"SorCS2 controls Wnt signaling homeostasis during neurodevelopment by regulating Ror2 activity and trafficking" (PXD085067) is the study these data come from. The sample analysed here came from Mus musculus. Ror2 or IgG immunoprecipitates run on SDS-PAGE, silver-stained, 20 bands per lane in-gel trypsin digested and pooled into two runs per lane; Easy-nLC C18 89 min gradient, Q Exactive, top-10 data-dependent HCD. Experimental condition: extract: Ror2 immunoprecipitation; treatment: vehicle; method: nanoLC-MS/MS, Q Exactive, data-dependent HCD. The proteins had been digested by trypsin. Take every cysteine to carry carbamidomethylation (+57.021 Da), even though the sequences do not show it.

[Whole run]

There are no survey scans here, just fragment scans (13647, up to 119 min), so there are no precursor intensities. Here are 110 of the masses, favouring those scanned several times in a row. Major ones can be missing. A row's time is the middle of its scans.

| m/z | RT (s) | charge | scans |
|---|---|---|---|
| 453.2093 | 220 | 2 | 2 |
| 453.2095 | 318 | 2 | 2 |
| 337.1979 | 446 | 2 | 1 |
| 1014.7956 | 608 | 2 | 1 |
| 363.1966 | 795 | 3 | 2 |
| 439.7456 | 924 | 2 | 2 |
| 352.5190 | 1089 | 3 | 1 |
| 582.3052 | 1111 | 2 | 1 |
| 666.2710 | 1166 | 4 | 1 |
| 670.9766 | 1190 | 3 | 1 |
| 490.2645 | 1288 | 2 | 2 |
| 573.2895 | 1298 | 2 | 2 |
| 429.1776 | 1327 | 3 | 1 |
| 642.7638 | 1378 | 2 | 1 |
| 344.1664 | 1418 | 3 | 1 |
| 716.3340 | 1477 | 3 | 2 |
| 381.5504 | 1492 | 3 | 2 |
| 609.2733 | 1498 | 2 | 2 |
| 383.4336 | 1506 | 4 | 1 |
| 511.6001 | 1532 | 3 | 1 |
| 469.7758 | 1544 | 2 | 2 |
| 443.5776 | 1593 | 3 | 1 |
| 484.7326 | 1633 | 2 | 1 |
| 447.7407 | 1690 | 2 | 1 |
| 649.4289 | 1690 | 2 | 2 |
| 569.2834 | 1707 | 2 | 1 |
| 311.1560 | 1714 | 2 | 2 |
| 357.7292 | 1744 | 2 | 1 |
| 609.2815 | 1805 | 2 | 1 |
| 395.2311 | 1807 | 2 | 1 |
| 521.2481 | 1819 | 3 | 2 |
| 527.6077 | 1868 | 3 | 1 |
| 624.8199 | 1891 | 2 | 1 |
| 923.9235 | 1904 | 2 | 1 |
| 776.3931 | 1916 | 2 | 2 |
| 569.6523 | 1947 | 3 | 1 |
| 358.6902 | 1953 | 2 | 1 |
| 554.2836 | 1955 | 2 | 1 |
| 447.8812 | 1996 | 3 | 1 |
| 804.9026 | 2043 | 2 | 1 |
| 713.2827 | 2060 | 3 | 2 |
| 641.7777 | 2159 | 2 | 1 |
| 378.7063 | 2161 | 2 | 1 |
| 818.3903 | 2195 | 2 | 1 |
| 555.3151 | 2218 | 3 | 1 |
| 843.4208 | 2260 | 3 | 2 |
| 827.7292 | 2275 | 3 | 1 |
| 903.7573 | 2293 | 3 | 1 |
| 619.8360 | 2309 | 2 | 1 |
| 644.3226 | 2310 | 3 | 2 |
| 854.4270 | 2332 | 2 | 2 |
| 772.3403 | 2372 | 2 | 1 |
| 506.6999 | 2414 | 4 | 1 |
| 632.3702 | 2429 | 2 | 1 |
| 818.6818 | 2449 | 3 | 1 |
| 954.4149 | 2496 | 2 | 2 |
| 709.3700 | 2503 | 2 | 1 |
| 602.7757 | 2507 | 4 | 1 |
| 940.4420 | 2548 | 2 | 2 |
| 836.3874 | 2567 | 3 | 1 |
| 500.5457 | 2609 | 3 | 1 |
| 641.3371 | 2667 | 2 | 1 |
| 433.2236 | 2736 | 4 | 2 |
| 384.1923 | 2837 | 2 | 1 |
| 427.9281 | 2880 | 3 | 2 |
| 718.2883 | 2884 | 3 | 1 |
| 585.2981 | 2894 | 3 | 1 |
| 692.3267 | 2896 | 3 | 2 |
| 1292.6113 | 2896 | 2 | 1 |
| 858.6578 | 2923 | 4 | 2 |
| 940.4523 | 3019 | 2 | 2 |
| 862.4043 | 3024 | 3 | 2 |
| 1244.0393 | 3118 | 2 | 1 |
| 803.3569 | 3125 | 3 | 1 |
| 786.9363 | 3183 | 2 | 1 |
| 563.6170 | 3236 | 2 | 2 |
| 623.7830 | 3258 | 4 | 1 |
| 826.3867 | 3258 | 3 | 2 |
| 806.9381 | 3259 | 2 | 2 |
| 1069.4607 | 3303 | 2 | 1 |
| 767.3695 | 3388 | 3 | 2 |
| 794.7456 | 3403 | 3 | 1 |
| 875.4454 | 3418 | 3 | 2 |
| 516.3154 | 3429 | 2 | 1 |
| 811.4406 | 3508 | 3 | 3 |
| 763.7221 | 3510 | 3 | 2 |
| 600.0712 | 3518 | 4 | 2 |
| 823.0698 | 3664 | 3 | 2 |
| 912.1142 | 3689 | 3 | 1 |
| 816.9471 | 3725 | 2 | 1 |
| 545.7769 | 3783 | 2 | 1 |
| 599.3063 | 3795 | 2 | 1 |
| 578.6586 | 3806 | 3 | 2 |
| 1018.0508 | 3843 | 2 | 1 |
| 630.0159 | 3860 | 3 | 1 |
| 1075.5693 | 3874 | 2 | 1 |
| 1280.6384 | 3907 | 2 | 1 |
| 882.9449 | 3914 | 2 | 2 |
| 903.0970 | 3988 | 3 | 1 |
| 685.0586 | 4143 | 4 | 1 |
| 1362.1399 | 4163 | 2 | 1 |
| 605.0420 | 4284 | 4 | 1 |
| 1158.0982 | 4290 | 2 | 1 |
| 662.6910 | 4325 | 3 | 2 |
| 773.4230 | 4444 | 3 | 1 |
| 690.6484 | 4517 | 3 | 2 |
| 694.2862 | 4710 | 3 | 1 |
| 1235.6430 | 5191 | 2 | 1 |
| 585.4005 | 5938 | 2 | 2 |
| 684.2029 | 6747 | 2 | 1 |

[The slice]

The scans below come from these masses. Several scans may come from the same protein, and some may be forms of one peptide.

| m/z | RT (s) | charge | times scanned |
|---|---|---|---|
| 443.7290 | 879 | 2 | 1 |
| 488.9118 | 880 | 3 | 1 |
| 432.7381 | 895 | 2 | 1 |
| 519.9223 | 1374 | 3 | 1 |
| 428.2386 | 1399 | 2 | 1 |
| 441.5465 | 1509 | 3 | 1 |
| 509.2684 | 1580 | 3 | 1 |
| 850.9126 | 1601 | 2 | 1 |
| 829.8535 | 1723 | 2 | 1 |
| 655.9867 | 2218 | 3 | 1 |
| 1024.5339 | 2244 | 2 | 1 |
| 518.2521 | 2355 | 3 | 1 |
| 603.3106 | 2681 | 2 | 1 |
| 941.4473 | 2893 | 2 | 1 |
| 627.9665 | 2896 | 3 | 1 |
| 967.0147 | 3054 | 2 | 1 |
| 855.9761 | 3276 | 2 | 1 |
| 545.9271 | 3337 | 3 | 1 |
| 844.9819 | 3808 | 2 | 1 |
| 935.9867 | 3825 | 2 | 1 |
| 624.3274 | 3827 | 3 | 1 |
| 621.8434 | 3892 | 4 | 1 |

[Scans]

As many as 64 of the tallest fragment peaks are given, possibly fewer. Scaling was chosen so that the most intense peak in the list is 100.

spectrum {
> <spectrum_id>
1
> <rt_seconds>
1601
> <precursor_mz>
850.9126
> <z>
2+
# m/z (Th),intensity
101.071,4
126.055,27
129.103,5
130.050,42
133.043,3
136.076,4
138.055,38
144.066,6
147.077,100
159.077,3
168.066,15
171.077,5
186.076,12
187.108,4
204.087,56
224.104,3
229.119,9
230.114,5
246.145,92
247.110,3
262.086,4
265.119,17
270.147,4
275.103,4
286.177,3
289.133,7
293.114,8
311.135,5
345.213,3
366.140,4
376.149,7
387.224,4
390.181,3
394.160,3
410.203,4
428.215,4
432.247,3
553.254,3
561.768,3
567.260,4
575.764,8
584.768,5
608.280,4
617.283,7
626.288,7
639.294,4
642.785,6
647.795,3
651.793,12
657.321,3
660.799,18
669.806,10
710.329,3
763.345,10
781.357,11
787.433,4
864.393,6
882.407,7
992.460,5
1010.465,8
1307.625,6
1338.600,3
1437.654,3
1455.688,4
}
Likeliest peptide: EYTCKVTQGTTSVVQ
Match probability: 99%
Fragment ions:
| m/z | ion |
|---|---|
| 101.071 | imm. Q |
| 130.050 | y1-NH3 |
| 133.043 | imm. C(cam) |
| 136.076 | imm. Y |
| 147.077 | y1 |
| 159.077 | internal-GT |
| 187.108 | internal-SV |
| 229.119 | y2-NH3 |
| 230.114 | internal-TQ |
| 246.145 | y2 |
| 262.086 | internal-TC |
| 265.119 | a2 |
| 275.103 | b2-H2O |
| 286.177 | internal-SVV |
| 289.133 | internal-CK |
| 293.114 | b2 |
| 345.213 | y3 |
| 376.149 | b3-H2O |
| 387.224 | internal-TSVV |
| 390.181 | internal-TCK |
| 394.160 | b3 |
| 432.247 | y4 |
| 575.764 | b10-H2O(2+) |
| 584.768 | b10(2+) |
| 626.288 | b11-H2O(2+) |
| 669.806 | b12-H2O(2+) |
| 763.345 | b6-H2O |
| 781.357 | b6 |
| 864.393 | b7-H2O |
| 882.407 | b7 |
| 992.460 | b8-H2O |
| 1010.465 | b8 |
| 1338.600 | b12-H2O |
| 1455.688 | b13 |

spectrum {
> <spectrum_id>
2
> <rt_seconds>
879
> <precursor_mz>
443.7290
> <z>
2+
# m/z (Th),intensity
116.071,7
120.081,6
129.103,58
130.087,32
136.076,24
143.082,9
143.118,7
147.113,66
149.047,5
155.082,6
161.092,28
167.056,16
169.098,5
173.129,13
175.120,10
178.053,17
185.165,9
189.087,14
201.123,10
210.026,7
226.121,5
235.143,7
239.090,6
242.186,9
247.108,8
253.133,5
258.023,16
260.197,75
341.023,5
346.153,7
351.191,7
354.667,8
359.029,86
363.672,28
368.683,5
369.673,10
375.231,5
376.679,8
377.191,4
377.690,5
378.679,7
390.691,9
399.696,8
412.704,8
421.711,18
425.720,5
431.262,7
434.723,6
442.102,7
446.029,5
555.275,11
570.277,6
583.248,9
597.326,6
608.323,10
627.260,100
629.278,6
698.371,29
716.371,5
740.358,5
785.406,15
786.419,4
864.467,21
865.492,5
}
Likeliest peptide: TSTTVDLK with a sodium ion in place of a proton (+21.982 Da); the site is not settled
Match probability: 90%
Fragment ions:
| m/z | ion |
|---|---|
| 129.103 | y1-H2O |
| 130.087 | y1-NH3 |
| 147.113 | y1 |
| 161.092 | a2 |
| 189.087 | b2 |
| 242.186 | y2-H2O |
| 260.197 | y2 |
| 434.723 | precursor-H2O(2+) |
| 597.326 | y5 |
| 627.260 | b6 |
| 698.371 | y6 |
| 785.406 | y7 |

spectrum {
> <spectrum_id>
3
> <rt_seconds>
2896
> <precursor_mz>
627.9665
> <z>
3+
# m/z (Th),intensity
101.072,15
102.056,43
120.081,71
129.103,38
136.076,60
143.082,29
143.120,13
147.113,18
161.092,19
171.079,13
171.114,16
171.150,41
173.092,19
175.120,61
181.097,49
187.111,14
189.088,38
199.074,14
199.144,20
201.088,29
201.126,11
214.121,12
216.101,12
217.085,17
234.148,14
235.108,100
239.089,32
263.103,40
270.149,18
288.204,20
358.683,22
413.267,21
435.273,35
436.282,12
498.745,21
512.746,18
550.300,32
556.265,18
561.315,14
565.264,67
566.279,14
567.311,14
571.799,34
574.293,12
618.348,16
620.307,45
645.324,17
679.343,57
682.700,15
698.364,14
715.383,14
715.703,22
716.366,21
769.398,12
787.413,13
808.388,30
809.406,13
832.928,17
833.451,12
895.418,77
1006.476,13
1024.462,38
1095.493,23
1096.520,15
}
Likeliest peptide: TSVSQAAAAAESEEDFLR
Match probability: 99%
Protein: Tubulin polyglutamylase complex subunit 1 (Tpgs1, Q99MS8)
Fragment ions:
| m/z | ion |
|---|---|
| 101.072 | imm. Q |
| 102.056 | imm. E |
| 120.081 | imm. F |
| 161.092 | a2 |
| 171.079 | b2-H2O |
| 175.120 | y1 |
| 189.088 | b2 |
| 214.121 | internal-AAA |
| 270.149 | b3-H2O |
| 288.204 | y2 |
| 435.273 | y3 |
| 550.300 | y4 |
| 645.324 | b7 |
| 679.343 | y5 |
| 716.366 | b8 |
| 808.388 | y6 |
| 895.418 | y7 |
| 1024.462 | y8 |
| 1095.493 | y9 |

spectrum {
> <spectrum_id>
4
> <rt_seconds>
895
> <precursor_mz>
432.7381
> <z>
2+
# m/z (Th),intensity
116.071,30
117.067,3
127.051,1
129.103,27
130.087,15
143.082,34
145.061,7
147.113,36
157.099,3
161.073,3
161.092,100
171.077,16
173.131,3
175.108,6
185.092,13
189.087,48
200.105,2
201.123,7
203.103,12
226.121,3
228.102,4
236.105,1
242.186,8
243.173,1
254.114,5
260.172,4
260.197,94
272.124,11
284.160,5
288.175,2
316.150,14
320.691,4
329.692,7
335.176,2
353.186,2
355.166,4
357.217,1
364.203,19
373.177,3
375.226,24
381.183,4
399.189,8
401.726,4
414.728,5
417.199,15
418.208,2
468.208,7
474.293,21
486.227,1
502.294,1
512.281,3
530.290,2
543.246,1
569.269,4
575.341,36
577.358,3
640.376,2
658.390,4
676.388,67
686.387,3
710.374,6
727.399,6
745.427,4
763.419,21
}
Compared with scan 2, this peptide measures about 21.98 Da lighter. Recurring here: that scan's b2, y1 and y2. Moved by the same mass: scan 2's y5 to 575.341, y6 to 676.388, y7 to 763.419.
Likeliest peptide: TSTTVDLK
Match probability: 99%
Fragment ions:
| m/z | ion |
|---|---|
| 129.103 | y1-H2O |
| 130.087 | y1-NH3 |
| 147.113 | y1 |
| 161.092 | a2 |
| 171.077 | b2-H2O |
| 173.131 | internal-TV-CO |
| 175.108 | internal-TT-CO |
| 185.092 | internal-TT-H2O |
| 189.087 | b2 |
| 201.123 | internal-TV |
| 203.103 | internal-TT |
| 242.186 | y2-H2O |
| 243.173 | y2-NH3 |
| 260.197 | y2 |
| 272.124 | b3-H2O |
| 288.175 | y5(2+) |
| 316.150 | internal-TVD |
| 329.692 | y6-H2O(2+) |
| 357.217 | y3-H2O |
| 375.226 | y3 |
| 417.199 | internal-TTVD |
| 474.293 | y4 |
| 575.341 | y5 |
| 676.388 | y6 |
| 763.419 | y7 |

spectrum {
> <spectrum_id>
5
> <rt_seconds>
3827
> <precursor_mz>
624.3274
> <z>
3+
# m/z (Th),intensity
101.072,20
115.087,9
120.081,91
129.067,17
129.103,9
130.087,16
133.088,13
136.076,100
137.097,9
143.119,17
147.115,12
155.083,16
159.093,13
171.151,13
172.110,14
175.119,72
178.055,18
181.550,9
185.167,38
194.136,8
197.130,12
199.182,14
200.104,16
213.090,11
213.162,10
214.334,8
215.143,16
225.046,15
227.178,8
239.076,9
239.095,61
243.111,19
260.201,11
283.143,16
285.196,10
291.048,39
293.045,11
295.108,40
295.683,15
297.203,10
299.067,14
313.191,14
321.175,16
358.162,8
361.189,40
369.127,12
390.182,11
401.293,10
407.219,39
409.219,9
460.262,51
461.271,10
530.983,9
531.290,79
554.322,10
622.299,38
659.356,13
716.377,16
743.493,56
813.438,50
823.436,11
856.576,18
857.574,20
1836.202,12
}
Likeliest peptide: AGALFQLLEDPGQAVADR
Match probability: 99%
Protein: Tubulin polyglutamylase complex subunit 1 (Tpgs1, Q99MS8)
Fragment ions:
| m/z | ion |
|---|---|
| 101.072 | a2 |
| 120.081 | imm. F |
| 129.067 | b2 |
| 172.110 | a3 |
| 175.119 | y1 |
| 200.104 | b3 |
| 283.143 | internal-PGQ |
| 285.196 | a4 |
| 313.191 | b4 |
| 321.175 | y6-H2O(2+) |
| 361.189 | y3 |
| 407.219 | y8(2+) |
| 460.262 | b5 |
| 531.290 | y5 |
| 659.356 | y6 |
| 716.377 | y7 |
| 813.438 | y8 |

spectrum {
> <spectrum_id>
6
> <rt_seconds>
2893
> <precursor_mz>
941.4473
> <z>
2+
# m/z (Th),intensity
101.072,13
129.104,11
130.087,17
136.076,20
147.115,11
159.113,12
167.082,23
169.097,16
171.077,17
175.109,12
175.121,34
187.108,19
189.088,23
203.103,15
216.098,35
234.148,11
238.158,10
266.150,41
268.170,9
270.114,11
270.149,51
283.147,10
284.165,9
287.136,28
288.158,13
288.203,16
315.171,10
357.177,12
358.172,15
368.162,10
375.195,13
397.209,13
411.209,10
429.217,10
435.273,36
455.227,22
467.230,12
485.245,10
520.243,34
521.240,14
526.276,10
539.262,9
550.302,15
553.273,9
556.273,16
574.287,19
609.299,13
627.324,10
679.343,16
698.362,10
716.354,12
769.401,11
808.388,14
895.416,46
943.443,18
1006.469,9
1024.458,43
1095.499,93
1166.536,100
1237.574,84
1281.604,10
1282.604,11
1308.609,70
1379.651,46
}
Same neutral mass as scan 3, in a different charge state and at about the same time. The peaks in common include that scan's y2, y3, y4, y5, y6, y7, y8 and y9.
Likeliest peptide: TSVSQAAAAAESEEDFLR
Match probability: 99%
Protein: Tubulin polyglutamylase complex subunit 1 (Tpgs1, Q99MS8)
Fragment ions:
| m/z | ion |
|---|---|
| 101.072 | imm. Q |
| 159.113 | internal-SV-CO |
| 169.097 | internal-SV-H2O |
| 171.077 | b2-H2O |
| 175.121 | y1 |
| 187.108 | internal-SV |
| 189.088 | b2 |
| 216.098 | internal-SQ |
| 270.149 | b3-H2O |
| 287.136 | internal-SQA |
| 288.158 | b3 |
| 288.203 | y2 |
| 357.177 | b4-H2O |
| 358.172 | internal-SQAA |
| 435.273 | y3 |
| 485.245 | b5-H2O |
| 550.302 | y4 |
| 556.273 | b6-H2O |
| 574.287 | b6 |
| 679.343 | y5 |
| 716.354 | b8 |
| 808.388 | y6 |
| 895.416 | y7 |
| 1024.458 | y8 |
| 1095.499 | y9 |
| 1166.536 | y10 |
| 1237.574 | y11 |
| 1308.609 | y12 |
| 1379.651 | y13 |

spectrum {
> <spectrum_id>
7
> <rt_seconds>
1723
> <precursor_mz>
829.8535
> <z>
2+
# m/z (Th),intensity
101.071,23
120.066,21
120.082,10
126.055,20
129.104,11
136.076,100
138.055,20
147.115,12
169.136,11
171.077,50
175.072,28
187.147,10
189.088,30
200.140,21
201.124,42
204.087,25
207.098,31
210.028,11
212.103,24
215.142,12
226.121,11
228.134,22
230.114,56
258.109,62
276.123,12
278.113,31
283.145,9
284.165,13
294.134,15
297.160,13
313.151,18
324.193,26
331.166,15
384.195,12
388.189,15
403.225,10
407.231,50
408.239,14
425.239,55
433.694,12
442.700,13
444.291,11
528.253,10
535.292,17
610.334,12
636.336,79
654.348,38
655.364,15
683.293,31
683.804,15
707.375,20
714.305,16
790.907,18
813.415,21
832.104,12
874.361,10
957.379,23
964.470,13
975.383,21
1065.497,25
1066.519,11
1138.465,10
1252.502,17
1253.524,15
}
Likeliest peptide: TPQNSADCTYNLSST
Match probability: 95%
Fragment ions:
| m/z | ion |
|---|---|
| 101.071 | imm. Q |
| 120.066 | y1 |
| 136.076 | imm. Y |
| 189.088 | y2-H2O |
| 207.098 | y2 |
| 276.123 | y3-H2O |
| 294.134 | y3 |
| 528.253 | b5 |
| 714.305 | b7 |
| 957.379 | b9-H2O |
| 975.383 | b9 |
| 1138.465 | b10 |
| 1252.502 | b11 |

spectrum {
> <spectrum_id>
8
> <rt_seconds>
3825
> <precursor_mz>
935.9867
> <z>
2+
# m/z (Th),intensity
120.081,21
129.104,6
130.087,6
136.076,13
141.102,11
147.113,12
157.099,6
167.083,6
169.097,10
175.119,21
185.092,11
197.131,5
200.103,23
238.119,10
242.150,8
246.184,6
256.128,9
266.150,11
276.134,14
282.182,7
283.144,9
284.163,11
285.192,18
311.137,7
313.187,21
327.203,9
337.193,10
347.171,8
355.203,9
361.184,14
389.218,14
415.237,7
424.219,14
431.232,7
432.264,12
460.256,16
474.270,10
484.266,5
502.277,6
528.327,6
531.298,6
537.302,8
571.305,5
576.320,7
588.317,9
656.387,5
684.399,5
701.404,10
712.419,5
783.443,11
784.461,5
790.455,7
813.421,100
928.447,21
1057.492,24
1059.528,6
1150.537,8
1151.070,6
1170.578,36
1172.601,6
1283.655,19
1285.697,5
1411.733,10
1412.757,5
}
The same neutral mass as scan 5, at another charge and at about the same time. Recurring here: scan 5's b3, b4, b5, y1, y3 and y8.
Likeliest peptide: AGALFQLLEDPGQAVADR
Match probability: 99%
Protein: Tubulin polyglutamylase complex subunit 1 (Tpgs1, Q99MS8)
Fragment ions:
| m/z | ion |
|---|---|
| 120.081 | imm. F |
| 175.119 | y1 |
| 200.103 | b3 |
| 242.150 | internal-QL |
| 276.134 | internal-FQ |
| 285.192 | a4 |
| 313.187 | b4 |
| 361.184 | y3 |
| 389.218 | internal-LFQ |
| 432.264 | a5 |
| 460.256 | b5 |
| 588.317 | b6 |
| 701.404 | b7 |
| 813.421 | y8 |
| 928.447 | y9 |
| 1057.492 | y10 |
| 1170.578 | y11 |
| 1283.655 | y12 |
| 1411.733 | b14 |

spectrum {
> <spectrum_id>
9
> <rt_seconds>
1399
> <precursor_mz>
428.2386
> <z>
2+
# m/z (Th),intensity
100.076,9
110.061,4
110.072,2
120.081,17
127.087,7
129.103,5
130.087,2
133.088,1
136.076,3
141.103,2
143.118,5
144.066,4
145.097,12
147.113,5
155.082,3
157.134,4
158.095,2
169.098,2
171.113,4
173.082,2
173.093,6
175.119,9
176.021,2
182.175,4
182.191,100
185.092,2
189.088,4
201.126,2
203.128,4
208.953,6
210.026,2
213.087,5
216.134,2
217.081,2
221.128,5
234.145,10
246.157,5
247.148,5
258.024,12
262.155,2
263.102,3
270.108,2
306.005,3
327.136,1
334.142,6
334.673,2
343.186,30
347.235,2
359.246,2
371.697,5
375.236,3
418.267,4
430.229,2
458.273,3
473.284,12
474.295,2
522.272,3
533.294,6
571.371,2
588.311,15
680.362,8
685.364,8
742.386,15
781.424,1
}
Likeliest peptide: LGPDNLAR
Match probability: 99%
Protein: Tubulin polyglutamylase complex subunit 1 (Tpgs1, Q99MS8)
Fragment ions:
| m/z | ion |
|---|---|
| 143.118 | a2 |
| 158.095 | y1-NH3 |
| 171.113 | b2 |
| 175.119 | y1 |
| 246.157 | y2 |
| 270.108 | internal-GPD |
| 334.673 | y6-NH3(2+) |
| 343.186 | y6(2+) |
| 371.697 | y7(2+) |
| 473.284 | y4 |
| 588.311 | y5 |
| 685.364 | y6 |
| 742.386 | y7 |

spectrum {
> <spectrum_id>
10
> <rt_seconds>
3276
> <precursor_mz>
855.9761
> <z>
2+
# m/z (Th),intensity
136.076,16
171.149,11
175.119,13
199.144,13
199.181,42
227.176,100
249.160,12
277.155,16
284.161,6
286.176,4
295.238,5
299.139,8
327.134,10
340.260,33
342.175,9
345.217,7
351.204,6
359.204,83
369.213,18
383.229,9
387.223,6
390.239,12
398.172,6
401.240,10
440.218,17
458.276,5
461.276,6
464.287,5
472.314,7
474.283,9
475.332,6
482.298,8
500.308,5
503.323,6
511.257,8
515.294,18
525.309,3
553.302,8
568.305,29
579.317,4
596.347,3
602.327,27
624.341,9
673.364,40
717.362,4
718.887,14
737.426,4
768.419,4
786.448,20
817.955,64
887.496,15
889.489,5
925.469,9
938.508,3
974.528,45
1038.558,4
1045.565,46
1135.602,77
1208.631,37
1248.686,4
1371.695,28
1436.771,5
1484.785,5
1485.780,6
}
Likeliest peptide: no confident match

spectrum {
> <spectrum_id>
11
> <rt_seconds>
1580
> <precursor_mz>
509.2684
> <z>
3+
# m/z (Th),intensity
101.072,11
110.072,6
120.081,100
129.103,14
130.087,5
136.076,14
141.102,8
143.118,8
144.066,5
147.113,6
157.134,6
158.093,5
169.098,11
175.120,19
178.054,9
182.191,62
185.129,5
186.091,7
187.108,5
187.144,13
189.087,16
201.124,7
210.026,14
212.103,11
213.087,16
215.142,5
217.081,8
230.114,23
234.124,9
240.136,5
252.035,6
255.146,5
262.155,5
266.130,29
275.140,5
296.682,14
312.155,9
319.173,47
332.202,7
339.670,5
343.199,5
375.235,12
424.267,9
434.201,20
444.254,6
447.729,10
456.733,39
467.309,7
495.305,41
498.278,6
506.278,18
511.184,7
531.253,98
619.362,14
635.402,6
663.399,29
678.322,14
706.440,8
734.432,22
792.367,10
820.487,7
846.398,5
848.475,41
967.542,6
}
Likeliest peptide: RPAVAPAANFPDSGR
Match probability: 99%
Protein: Tubulin polyglutamylase complex subunit 1 (Tpgs1, Q99MS8)
Fragment ions:
| m/z | ion |
|---|---|
| 120.081 | imm. F |
| 141.102 | internal-PA-CO |
| 158.093 | y1-NH3 |
| 169.098 | internal-PA |
| 175.120 | y1 |
| 213.087 | internal-PD |
| 240.136 | internal-APA |
| 266.130 | y5(2+) |
| 296.682 | b6(2+) |
| 319.173 | y3 |
| 332.202 | b7(2+) |
| 424.267 | b4 |
| 434.201 | y4 |
| 467.309 | a5 |
| 495.305 | b5 |
| 498.278 | b10(2+) |
| 531.253 | y5 |
| 635.402 | a7 |
| 663.399 | b7 |
| 678.322 | y6 |
| 706.440 | a8 |
| 734.432 | b8 |
| 792.367 | y7 |
| 848.475 | b9 |

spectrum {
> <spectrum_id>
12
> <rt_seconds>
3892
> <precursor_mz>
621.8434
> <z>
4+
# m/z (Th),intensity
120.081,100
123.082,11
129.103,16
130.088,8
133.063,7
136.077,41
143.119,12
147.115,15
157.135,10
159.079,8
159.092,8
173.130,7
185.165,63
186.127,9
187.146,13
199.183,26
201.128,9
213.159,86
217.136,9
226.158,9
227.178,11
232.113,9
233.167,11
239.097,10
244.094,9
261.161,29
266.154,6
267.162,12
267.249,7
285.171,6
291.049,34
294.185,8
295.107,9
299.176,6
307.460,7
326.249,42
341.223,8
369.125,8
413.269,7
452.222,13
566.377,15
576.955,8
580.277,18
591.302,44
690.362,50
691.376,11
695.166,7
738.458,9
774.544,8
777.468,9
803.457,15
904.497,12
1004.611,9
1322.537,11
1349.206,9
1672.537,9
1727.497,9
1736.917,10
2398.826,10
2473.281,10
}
Likeliest peptide: VLIFPPAADQVATGTVTIVCVANK
Match probability: 90%
Fragment ions:
| m/z | ion |
|---|---|
| 120.081 | imm. F |
| 129.103 | y1-H2O |
| 130.088 | y1-NH3 |
| 147.115 | y1 |
| 159.079 | internal-TG |
| 185.165 | a2 |
| 199.183 | internal-LI-CO |
| 213.159 | b2 |
| 227.178 | internal-LI |
| 244.094 | internal-DQ |
| 261.161 | y2 |
| 266.154 | internal-PPA |
| 299.176 | internal-QVA |
| 326.249 | b3 |
| 452.222 | internal-PPAAD |
| 580.277 | internal-PPAADQ |
| 591.302 | y5 |
| 690.362 | y6 |
| 738.458 | b7 |
| 803.457 | y7 |
| 904.497 | y8 |

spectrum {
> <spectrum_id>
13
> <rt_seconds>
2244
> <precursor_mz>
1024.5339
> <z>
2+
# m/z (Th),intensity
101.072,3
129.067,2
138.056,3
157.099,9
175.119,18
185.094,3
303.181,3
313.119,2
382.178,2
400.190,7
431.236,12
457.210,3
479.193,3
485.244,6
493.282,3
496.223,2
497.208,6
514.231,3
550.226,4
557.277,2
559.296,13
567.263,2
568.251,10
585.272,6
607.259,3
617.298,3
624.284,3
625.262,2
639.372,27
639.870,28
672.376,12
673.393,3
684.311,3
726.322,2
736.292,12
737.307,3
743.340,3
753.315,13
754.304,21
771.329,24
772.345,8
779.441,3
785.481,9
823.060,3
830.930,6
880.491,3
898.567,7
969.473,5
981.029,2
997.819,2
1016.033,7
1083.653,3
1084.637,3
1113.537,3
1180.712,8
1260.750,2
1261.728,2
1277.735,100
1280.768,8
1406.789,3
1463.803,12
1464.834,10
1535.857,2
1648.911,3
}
Likeliest peptide: SPTNGGAGEPPGQLLLQQQR
Match probability: 99%
Protein: Tubulin polyglutamylase complex subunit 1 (Tpgs1, Q99MS8)
Fragment ions:
| m/z | ion |
|---|---|
| 101.072 | imm. Q |
| 129.067 | internal-GA |
| 157.099 | a2 |
| 175.119 | y1 |
| 185.094 | b2 |
| 303.181 | y2 |
| 382.178 | b4-H2O |
| 400.190 | b4 |
| 431.236 | y3 |
| 457.210 | b5 |
| 493.282 | internal-PPGQL |
| 496.223 | b6-H2O |
| 497.208 | b6-NH3 |
| 514.231 | b6 |
| 559.296 | y4 |
| 567.263 | b7-H2O |
| 568.251 | b7-NH3 |
| 585.272 | b7 |
| 624.284 | b8-H2O |
| 625.262 | b8-NH3 |
| 639.372 | y11(2+) |
| 639.870 | y11(2+) iso1 |
| 672.376 | y5 |
| 743.340 | a9 |
| 753.315 | b9-H2O |
| 754.304 | b9-NH3 |
| 771.329 | b9 |
| 785.481 | y6 |
| 898.567 | y7 |
| 981.029 | y19(2+) |
| 1016.033 | precursor-NH3(2+) |
| 1083.653 | y9 |
| 1277.735 | y11 |
| 1406.789 | y12 |
| 1463.803 | y13 |
| 1648.911 | y16 |

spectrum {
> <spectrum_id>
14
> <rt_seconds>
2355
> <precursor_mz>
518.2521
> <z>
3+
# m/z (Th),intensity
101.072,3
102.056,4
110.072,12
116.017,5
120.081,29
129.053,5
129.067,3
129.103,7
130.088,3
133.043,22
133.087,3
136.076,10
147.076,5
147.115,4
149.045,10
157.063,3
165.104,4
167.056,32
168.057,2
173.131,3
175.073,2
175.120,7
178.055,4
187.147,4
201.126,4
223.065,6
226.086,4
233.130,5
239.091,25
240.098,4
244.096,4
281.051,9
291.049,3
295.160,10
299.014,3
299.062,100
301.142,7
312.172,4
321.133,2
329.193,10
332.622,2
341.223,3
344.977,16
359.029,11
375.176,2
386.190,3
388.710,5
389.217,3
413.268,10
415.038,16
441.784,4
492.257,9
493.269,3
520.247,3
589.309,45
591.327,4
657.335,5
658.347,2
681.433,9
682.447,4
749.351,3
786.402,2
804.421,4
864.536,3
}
Likeliest peptide: TFHTIGFCPYGPR
Match probability: 99%
Protein: mRNA decay activator protein ZFP36L2 (Zfp36l2, P23949) (or a close relative)
Fragment ions:
| m/z | ion |
|---|---|
| 110.072 | imm. H |
| 120.081 | imm. F |
| 133.043 | imm. C(cam) |
| 136.076 | imm. Y |
| 175.120 | y1 |
| 295.160 | y5(2+) |
| 312.172 | y3-NH3 |
| 329.193 | y3 |
| 375.176 | y6(2+) |
| 386.190 | b3 |
| 492.257 | y4 |
| 589.309 | y5 |
| 657.335 | b6 |
| 749.351 | y6 |
| 786.402 | b7-H2O |

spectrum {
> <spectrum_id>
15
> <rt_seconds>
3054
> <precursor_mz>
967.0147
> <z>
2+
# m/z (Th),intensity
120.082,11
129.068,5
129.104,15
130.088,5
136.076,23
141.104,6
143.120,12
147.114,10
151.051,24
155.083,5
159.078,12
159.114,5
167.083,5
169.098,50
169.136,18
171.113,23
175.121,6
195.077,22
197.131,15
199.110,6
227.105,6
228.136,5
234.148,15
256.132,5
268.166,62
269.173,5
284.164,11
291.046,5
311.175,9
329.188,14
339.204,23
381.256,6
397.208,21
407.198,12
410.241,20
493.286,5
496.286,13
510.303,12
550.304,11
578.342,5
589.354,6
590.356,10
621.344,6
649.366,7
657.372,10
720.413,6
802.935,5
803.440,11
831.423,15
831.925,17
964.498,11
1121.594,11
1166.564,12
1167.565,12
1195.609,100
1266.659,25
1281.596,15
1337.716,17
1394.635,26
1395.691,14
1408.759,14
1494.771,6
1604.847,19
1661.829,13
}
Likeliest peptide: AVGTPVAAAPSSSFTPGFLR
Match probability: 90%
Protein: mRNA decay activator protein ZFP36L2 (Zfp36l2, P23949)
Fragment ions:
| m/z | ion |
|---|---|
| 120.082 | imm. F |
| 143.120 | a2 |
| 171.113 | b2 |
| 175.121 | y1 |
| 228.136 | b3 |
| 256.132 | internal-GTP |
| 268.166 | internal-PVA |
| 311.175 | b4-H2O |
| 329.188 | b4 |
| 339.204 | internal-PVAA |
| 410.241 | internal-PVAAA |
| 578.342 | b7-H2O |
| 589.354 | y5 |
| 649.366 | b8-H2O |
| 720.413 | b9-H2O |
| 802.935 | y16(2+) |
| 1195.609 | y11 |
| 1266.659 | y12 |
| 1337.716 | y13 |
| 1408.759 | y14 |
| 1604.847 | y16 |

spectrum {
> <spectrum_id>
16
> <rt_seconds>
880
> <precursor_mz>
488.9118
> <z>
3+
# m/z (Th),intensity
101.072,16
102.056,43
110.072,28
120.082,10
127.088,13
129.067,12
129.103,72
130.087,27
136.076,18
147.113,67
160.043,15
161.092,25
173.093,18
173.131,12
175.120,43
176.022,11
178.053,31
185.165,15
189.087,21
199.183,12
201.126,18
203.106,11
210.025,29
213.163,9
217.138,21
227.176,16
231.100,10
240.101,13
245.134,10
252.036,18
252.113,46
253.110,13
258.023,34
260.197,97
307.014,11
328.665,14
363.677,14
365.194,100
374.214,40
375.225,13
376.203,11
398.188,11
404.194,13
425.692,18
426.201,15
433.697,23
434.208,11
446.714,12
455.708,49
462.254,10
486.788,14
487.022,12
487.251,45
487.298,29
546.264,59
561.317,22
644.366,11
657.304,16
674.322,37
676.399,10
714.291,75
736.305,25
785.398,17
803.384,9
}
Likeliest peptide: NHIPVTEQGDAQR
Match probability: 99%
Protein: Gem-associated protein 6 (Gemin6, Q9CX53)
Fragment ions:
| m/z | ion |
|---|---|
| 101.072 | imm. Q |
| 102.056 | imm. E |
| 110.072 | imm. H |
| 175.120 | y1 |
| 252.113 | b2 |
| 328.665 | y6-H2O(2+) |
| 365.194 | b3 |
| 374.214 | y3 |
| 546.264 | y5 |
| 561.317 | b5 |
| 657.304 | y6-NH3 |
| 674.322 | y6 |

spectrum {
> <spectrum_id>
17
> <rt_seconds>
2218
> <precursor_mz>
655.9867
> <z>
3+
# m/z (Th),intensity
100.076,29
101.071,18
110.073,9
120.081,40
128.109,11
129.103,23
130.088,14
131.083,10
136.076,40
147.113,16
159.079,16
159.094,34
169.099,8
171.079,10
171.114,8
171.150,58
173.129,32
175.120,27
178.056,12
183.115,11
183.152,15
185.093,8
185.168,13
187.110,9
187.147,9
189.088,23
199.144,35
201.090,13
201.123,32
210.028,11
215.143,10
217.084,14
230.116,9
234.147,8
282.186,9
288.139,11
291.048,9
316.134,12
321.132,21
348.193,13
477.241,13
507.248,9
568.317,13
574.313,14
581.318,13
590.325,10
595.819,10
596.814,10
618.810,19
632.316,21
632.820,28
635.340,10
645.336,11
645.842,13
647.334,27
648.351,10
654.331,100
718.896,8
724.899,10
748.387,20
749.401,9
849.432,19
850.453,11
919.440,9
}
Likeliest peptide: VTWEVDGTTQTTGIENSK
Match probability: 99%
Fragment ions:
| m/z | ion |
|---|---|
| 101.071 | imm. Q |
| 129.103 | y1-H2O |
| 130.088 | y1-NH3 |
| 147.113 | y1 |
| 159.094 | imm. W |
| 173.129 | a2 |
| 183.115 | b2-H2O |
| 201.123 | b2 |
| 230.116 | y4-H2O(2+) |
| 234.147 | y2 |
| 348.193 | y3 |
| 590.325 | y5 |
| 618.810 | y12(2+) |
| 647.334 | y6 |
| 748.387 | y7 |
| 849.432 | y8 |

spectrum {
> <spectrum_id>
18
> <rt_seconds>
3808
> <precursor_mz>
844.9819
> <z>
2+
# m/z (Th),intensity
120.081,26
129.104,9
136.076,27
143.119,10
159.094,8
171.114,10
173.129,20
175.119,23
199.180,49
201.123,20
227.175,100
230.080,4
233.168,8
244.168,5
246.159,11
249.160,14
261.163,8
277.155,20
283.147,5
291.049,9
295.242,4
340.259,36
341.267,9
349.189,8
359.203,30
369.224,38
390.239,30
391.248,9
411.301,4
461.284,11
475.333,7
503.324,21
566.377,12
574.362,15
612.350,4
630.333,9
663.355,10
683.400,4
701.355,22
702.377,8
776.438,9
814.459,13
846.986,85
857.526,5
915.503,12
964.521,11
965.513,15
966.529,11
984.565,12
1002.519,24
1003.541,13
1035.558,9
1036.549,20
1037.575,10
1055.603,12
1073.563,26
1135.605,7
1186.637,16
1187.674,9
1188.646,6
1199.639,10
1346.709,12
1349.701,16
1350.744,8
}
Likeliest peptide: LLIYLASSLESGVPAR
Match probability: 99%
Protein: Ig kappa chain V-III region PC 2485/PC 4039 (P01673)
Fragment ions:
| m/z | ion |
|---|---|
| 136.076 | imm. Y |
| 175.119 | y1 |
| 199.180 | a2 |
| 227.175 | b2 |
| 246.159 | y2 |
| 340.259 | b3 |
| 390.239 | internal-LIY |
| 503.324 | b4 |
| 915.503 | y9 |
| 1002.519 | y10 |
| 1073.563 | y11 |
| 1186.637 | y12 |
| 1349.701 | y13 |

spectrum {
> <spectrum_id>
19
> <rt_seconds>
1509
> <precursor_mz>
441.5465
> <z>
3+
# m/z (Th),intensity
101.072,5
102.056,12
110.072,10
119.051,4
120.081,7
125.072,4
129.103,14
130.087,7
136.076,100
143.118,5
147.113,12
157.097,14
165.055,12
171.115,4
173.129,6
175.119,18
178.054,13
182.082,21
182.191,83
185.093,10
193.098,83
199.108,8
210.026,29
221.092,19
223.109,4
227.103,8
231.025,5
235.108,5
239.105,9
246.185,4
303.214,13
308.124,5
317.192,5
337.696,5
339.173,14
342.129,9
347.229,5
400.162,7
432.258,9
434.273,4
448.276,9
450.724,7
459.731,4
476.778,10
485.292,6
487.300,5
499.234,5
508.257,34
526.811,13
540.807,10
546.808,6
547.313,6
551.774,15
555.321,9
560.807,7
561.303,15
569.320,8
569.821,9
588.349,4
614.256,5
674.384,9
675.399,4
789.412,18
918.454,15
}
Likeliest peptide: GYSPEDLEEKR
Match probability: 99%
Protein: Gem-associated protein 6 (Gemin6, Q9CX53)
Fragment ions:
| m/z | ion |
|---|---|
| 102.056 | imm. E |
| 136.076 | imm. Y |
| 157.097 | internal-SP-CO |
| 175.119 | y1 |
| 185.093 | internal-SP |
| 193.098 | a2 |
| 199.108 | internal-PE-CO |
| 221.092 | b2 |
| 227.103 | internal-PE |
| 303.214 | y2 |
| 308.124 | b3 |
| 337.696 | y5(2+) |
| 339.173 | y8(3+) |
| 342.129 | internal-PED |
| 432.258 | y3 |
| 450.724 | y7-H2O(2+) |
| 459.731 | y7(2+) |
| 508.257 | y8(2+) |
| 551.774 | y9(2+) |
| 561.303 | y4 |
| 674.384 | y5 |
| 789.412 | y6 |
| 918.454 | y7 |
Apparently also in the isolation window: DFHVDEQTTVK [z=3] - y1 147.113, y3 347.229, b3 400.162, y4 448.276, b4 499.234, b5 614.256

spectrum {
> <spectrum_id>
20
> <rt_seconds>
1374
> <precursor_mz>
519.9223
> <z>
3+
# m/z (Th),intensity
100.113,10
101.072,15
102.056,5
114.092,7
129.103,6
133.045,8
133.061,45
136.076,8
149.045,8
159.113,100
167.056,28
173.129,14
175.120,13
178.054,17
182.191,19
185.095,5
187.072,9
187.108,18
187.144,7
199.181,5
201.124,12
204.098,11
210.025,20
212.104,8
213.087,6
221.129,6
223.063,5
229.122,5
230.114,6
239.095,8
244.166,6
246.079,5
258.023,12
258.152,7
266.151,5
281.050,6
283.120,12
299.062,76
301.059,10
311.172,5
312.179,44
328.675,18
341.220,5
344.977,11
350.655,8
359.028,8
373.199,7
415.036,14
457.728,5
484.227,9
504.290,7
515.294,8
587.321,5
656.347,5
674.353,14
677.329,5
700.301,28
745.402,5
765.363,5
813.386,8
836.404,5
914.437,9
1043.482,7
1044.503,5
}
Likeliest peptide: SVQTVETISEGDHR
Match probability: 99%
Protein: Gem-associated protein 6 (Gemin6, Q9CX53)
Fragment ions:
| m/z | ion |
|---|---|
| 101.072 | imm. Q |
| 102.056 | imm. E |
| 159.113 | a2 |
| 175.120 | y1 |
| 187.108 | b2 |
| 312.179 | y2 |
| 350.655 | y6(2+) |
| 457.728 | y8(2+) |
| 484.227 | y4 |
| 677.329 | y12-H2O(2+) |
| 700.301 | y6 |
| 813.386 | y7 |
| 914.437 | y8 |
| 1043.482 | y9 |

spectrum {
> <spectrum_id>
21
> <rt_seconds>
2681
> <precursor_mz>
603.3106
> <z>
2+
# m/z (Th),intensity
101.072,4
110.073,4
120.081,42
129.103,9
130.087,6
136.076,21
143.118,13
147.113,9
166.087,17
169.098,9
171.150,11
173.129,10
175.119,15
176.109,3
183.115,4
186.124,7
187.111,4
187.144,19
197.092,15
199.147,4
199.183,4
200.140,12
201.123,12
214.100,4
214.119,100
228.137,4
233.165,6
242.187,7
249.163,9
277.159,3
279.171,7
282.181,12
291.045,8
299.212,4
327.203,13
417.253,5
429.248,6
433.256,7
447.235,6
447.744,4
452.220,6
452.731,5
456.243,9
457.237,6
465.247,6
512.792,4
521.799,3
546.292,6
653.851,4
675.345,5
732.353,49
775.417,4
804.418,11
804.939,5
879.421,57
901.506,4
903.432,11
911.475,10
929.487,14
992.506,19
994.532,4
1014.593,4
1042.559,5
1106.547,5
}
Likeliest peptide: VNIFGEELER
Match probability: 99%
Protein: Protein Tob1 (Tob1, Q61471)
Fragment ions:
| m/z | ion |
|---|---|
| 120.081 | imm. F |
| 175.119 | y1 |
| 186.124 | a2 |
| 197.092 | b2-NH3 |
| 214.119 | b2 |
| 327.203 | b3 |
| 546.292 | y4 |
| 732.353 | y6 |
| 879.421 | y7 |
| 992.506 | y8 |
| 1106.547 | y9 |

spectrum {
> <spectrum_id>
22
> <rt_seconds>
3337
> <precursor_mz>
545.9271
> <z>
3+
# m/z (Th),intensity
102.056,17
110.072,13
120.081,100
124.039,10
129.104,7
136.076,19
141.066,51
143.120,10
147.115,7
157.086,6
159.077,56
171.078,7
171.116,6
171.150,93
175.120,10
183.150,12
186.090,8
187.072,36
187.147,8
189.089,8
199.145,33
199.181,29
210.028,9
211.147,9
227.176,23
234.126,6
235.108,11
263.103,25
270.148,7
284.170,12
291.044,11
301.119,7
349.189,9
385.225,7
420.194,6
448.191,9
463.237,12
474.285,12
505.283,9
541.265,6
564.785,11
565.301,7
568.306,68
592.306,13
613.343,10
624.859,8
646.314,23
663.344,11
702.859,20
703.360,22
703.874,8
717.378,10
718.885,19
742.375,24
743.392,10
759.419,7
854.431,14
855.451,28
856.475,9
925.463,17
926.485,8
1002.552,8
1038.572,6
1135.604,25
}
Likeliest peptide: GEFDANFIEDLTHK
Match probability: 90%
Protein: Centrosomal protein CCDC61 (Ccdc61, Q3UJV1)
Fragment ions:
| m/z | ion |
|---|---|
| 102.056 | imm. E |
| 110.072 | imm. H |
| 120.081 | imm. F |
| 129.104 | y1-H2O |
| 147.115 | y1 |
| 159.077 | a2 |
| 187.072 | b2 |
| 284.170 | y2 |
| 385.225 | y3 |
| 742.375 | y6 |
| 855.451 | y7 |

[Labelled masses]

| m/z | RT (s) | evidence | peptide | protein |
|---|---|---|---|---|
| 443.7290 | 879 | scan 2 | TSTTVDLK with a sodium ion in place of a proton (+21.982 Da); the site is not settled | - |
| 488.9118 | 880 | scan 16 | NHIPVTEQGDAQR | Gemin6 |
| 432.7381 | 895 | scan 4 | TSTTVDLK | - |
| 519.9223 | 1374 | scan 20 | SVQTVETISEGDHR | Gemin6 |
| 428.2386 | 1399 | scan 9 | LGPDNLAR | Tpgs1 |
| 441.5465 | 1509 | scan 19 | GYSPEDLEEKR | Gemin6 |
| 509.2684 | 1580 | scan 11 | RPAVAPAANFPDSGR | Tpgs1 |
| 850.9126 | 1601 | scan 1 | EYTCKVTQGTTSVVQ | - |
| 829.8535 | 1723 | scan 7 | TPQNSADCTYNLSST | - |
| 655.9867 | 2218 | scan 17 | VTWEVDGTTQTTGIENSK | - |
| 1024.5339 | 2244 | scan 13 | SPTNGGAGEPPGQLLLQQQR | Tpgs1 |
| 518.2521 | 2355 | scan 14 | TFHTIGFCPYGPR | Zfp36l2 (or a close relative) |
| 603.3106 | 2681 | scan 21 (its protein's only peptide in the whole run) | VNIFGEELER | Tob1 (rests on one peptide) |
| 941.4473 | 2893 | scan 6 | TSVSQAAAAAESEEDFLR | Tpgs1 |
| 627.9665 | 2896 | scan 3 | TSVSQAAAAAESEEDFLR | Tpgs1 |
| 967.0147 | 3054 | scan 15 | AVGTPVAAAPSSSFTPGFLR | Zfp36l2 |
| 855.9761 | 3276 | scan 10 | unlabelled | - |
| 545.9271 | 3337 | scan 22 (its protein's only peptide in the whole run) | GEFDANFIEDLTHK | Ccdc61 (rests on one peptide) |
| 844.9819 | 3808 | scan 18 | LLIYLASSLESGVPAR | Ig kappa chain V-III region PC 2485/PC 4039 (P01673) |
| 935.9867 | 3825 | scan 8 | AGALFQLLEDPGQAVADR | Tpgs1 |
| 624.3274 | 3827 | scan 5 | AGALFQLLEDPGQAVADR | Tpgs1 |
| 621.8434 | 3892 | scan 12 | VLIFPPAADQVATGTVTIVCVANK | - |

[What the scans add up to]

- Scans 3, 5, 6, 8, 9, 11 and 13: 5 peptides of Tubulin polyglutamylase complex subunit 1 (Tpgs1, Q99MS8). These scans cover residues 20-52, 90-109, 210-227 and 260-267 of its 303 residues.
- Scans 14 and 15: 2 peptides of mRNA decay activator protein ZFP36L2 (Zfp36l2, P23949). These scans cover residues 35-54 and 201-213 of its 484 residues. 1 of the peptides could also come from a close relative.
- Scans 16, 19 and 20: 3 peptides of Gem-associated protein 6 (Gemin6, Q9CX53). These scans cover residues 63-76, 92-102 and 112-124 of its 166 residues.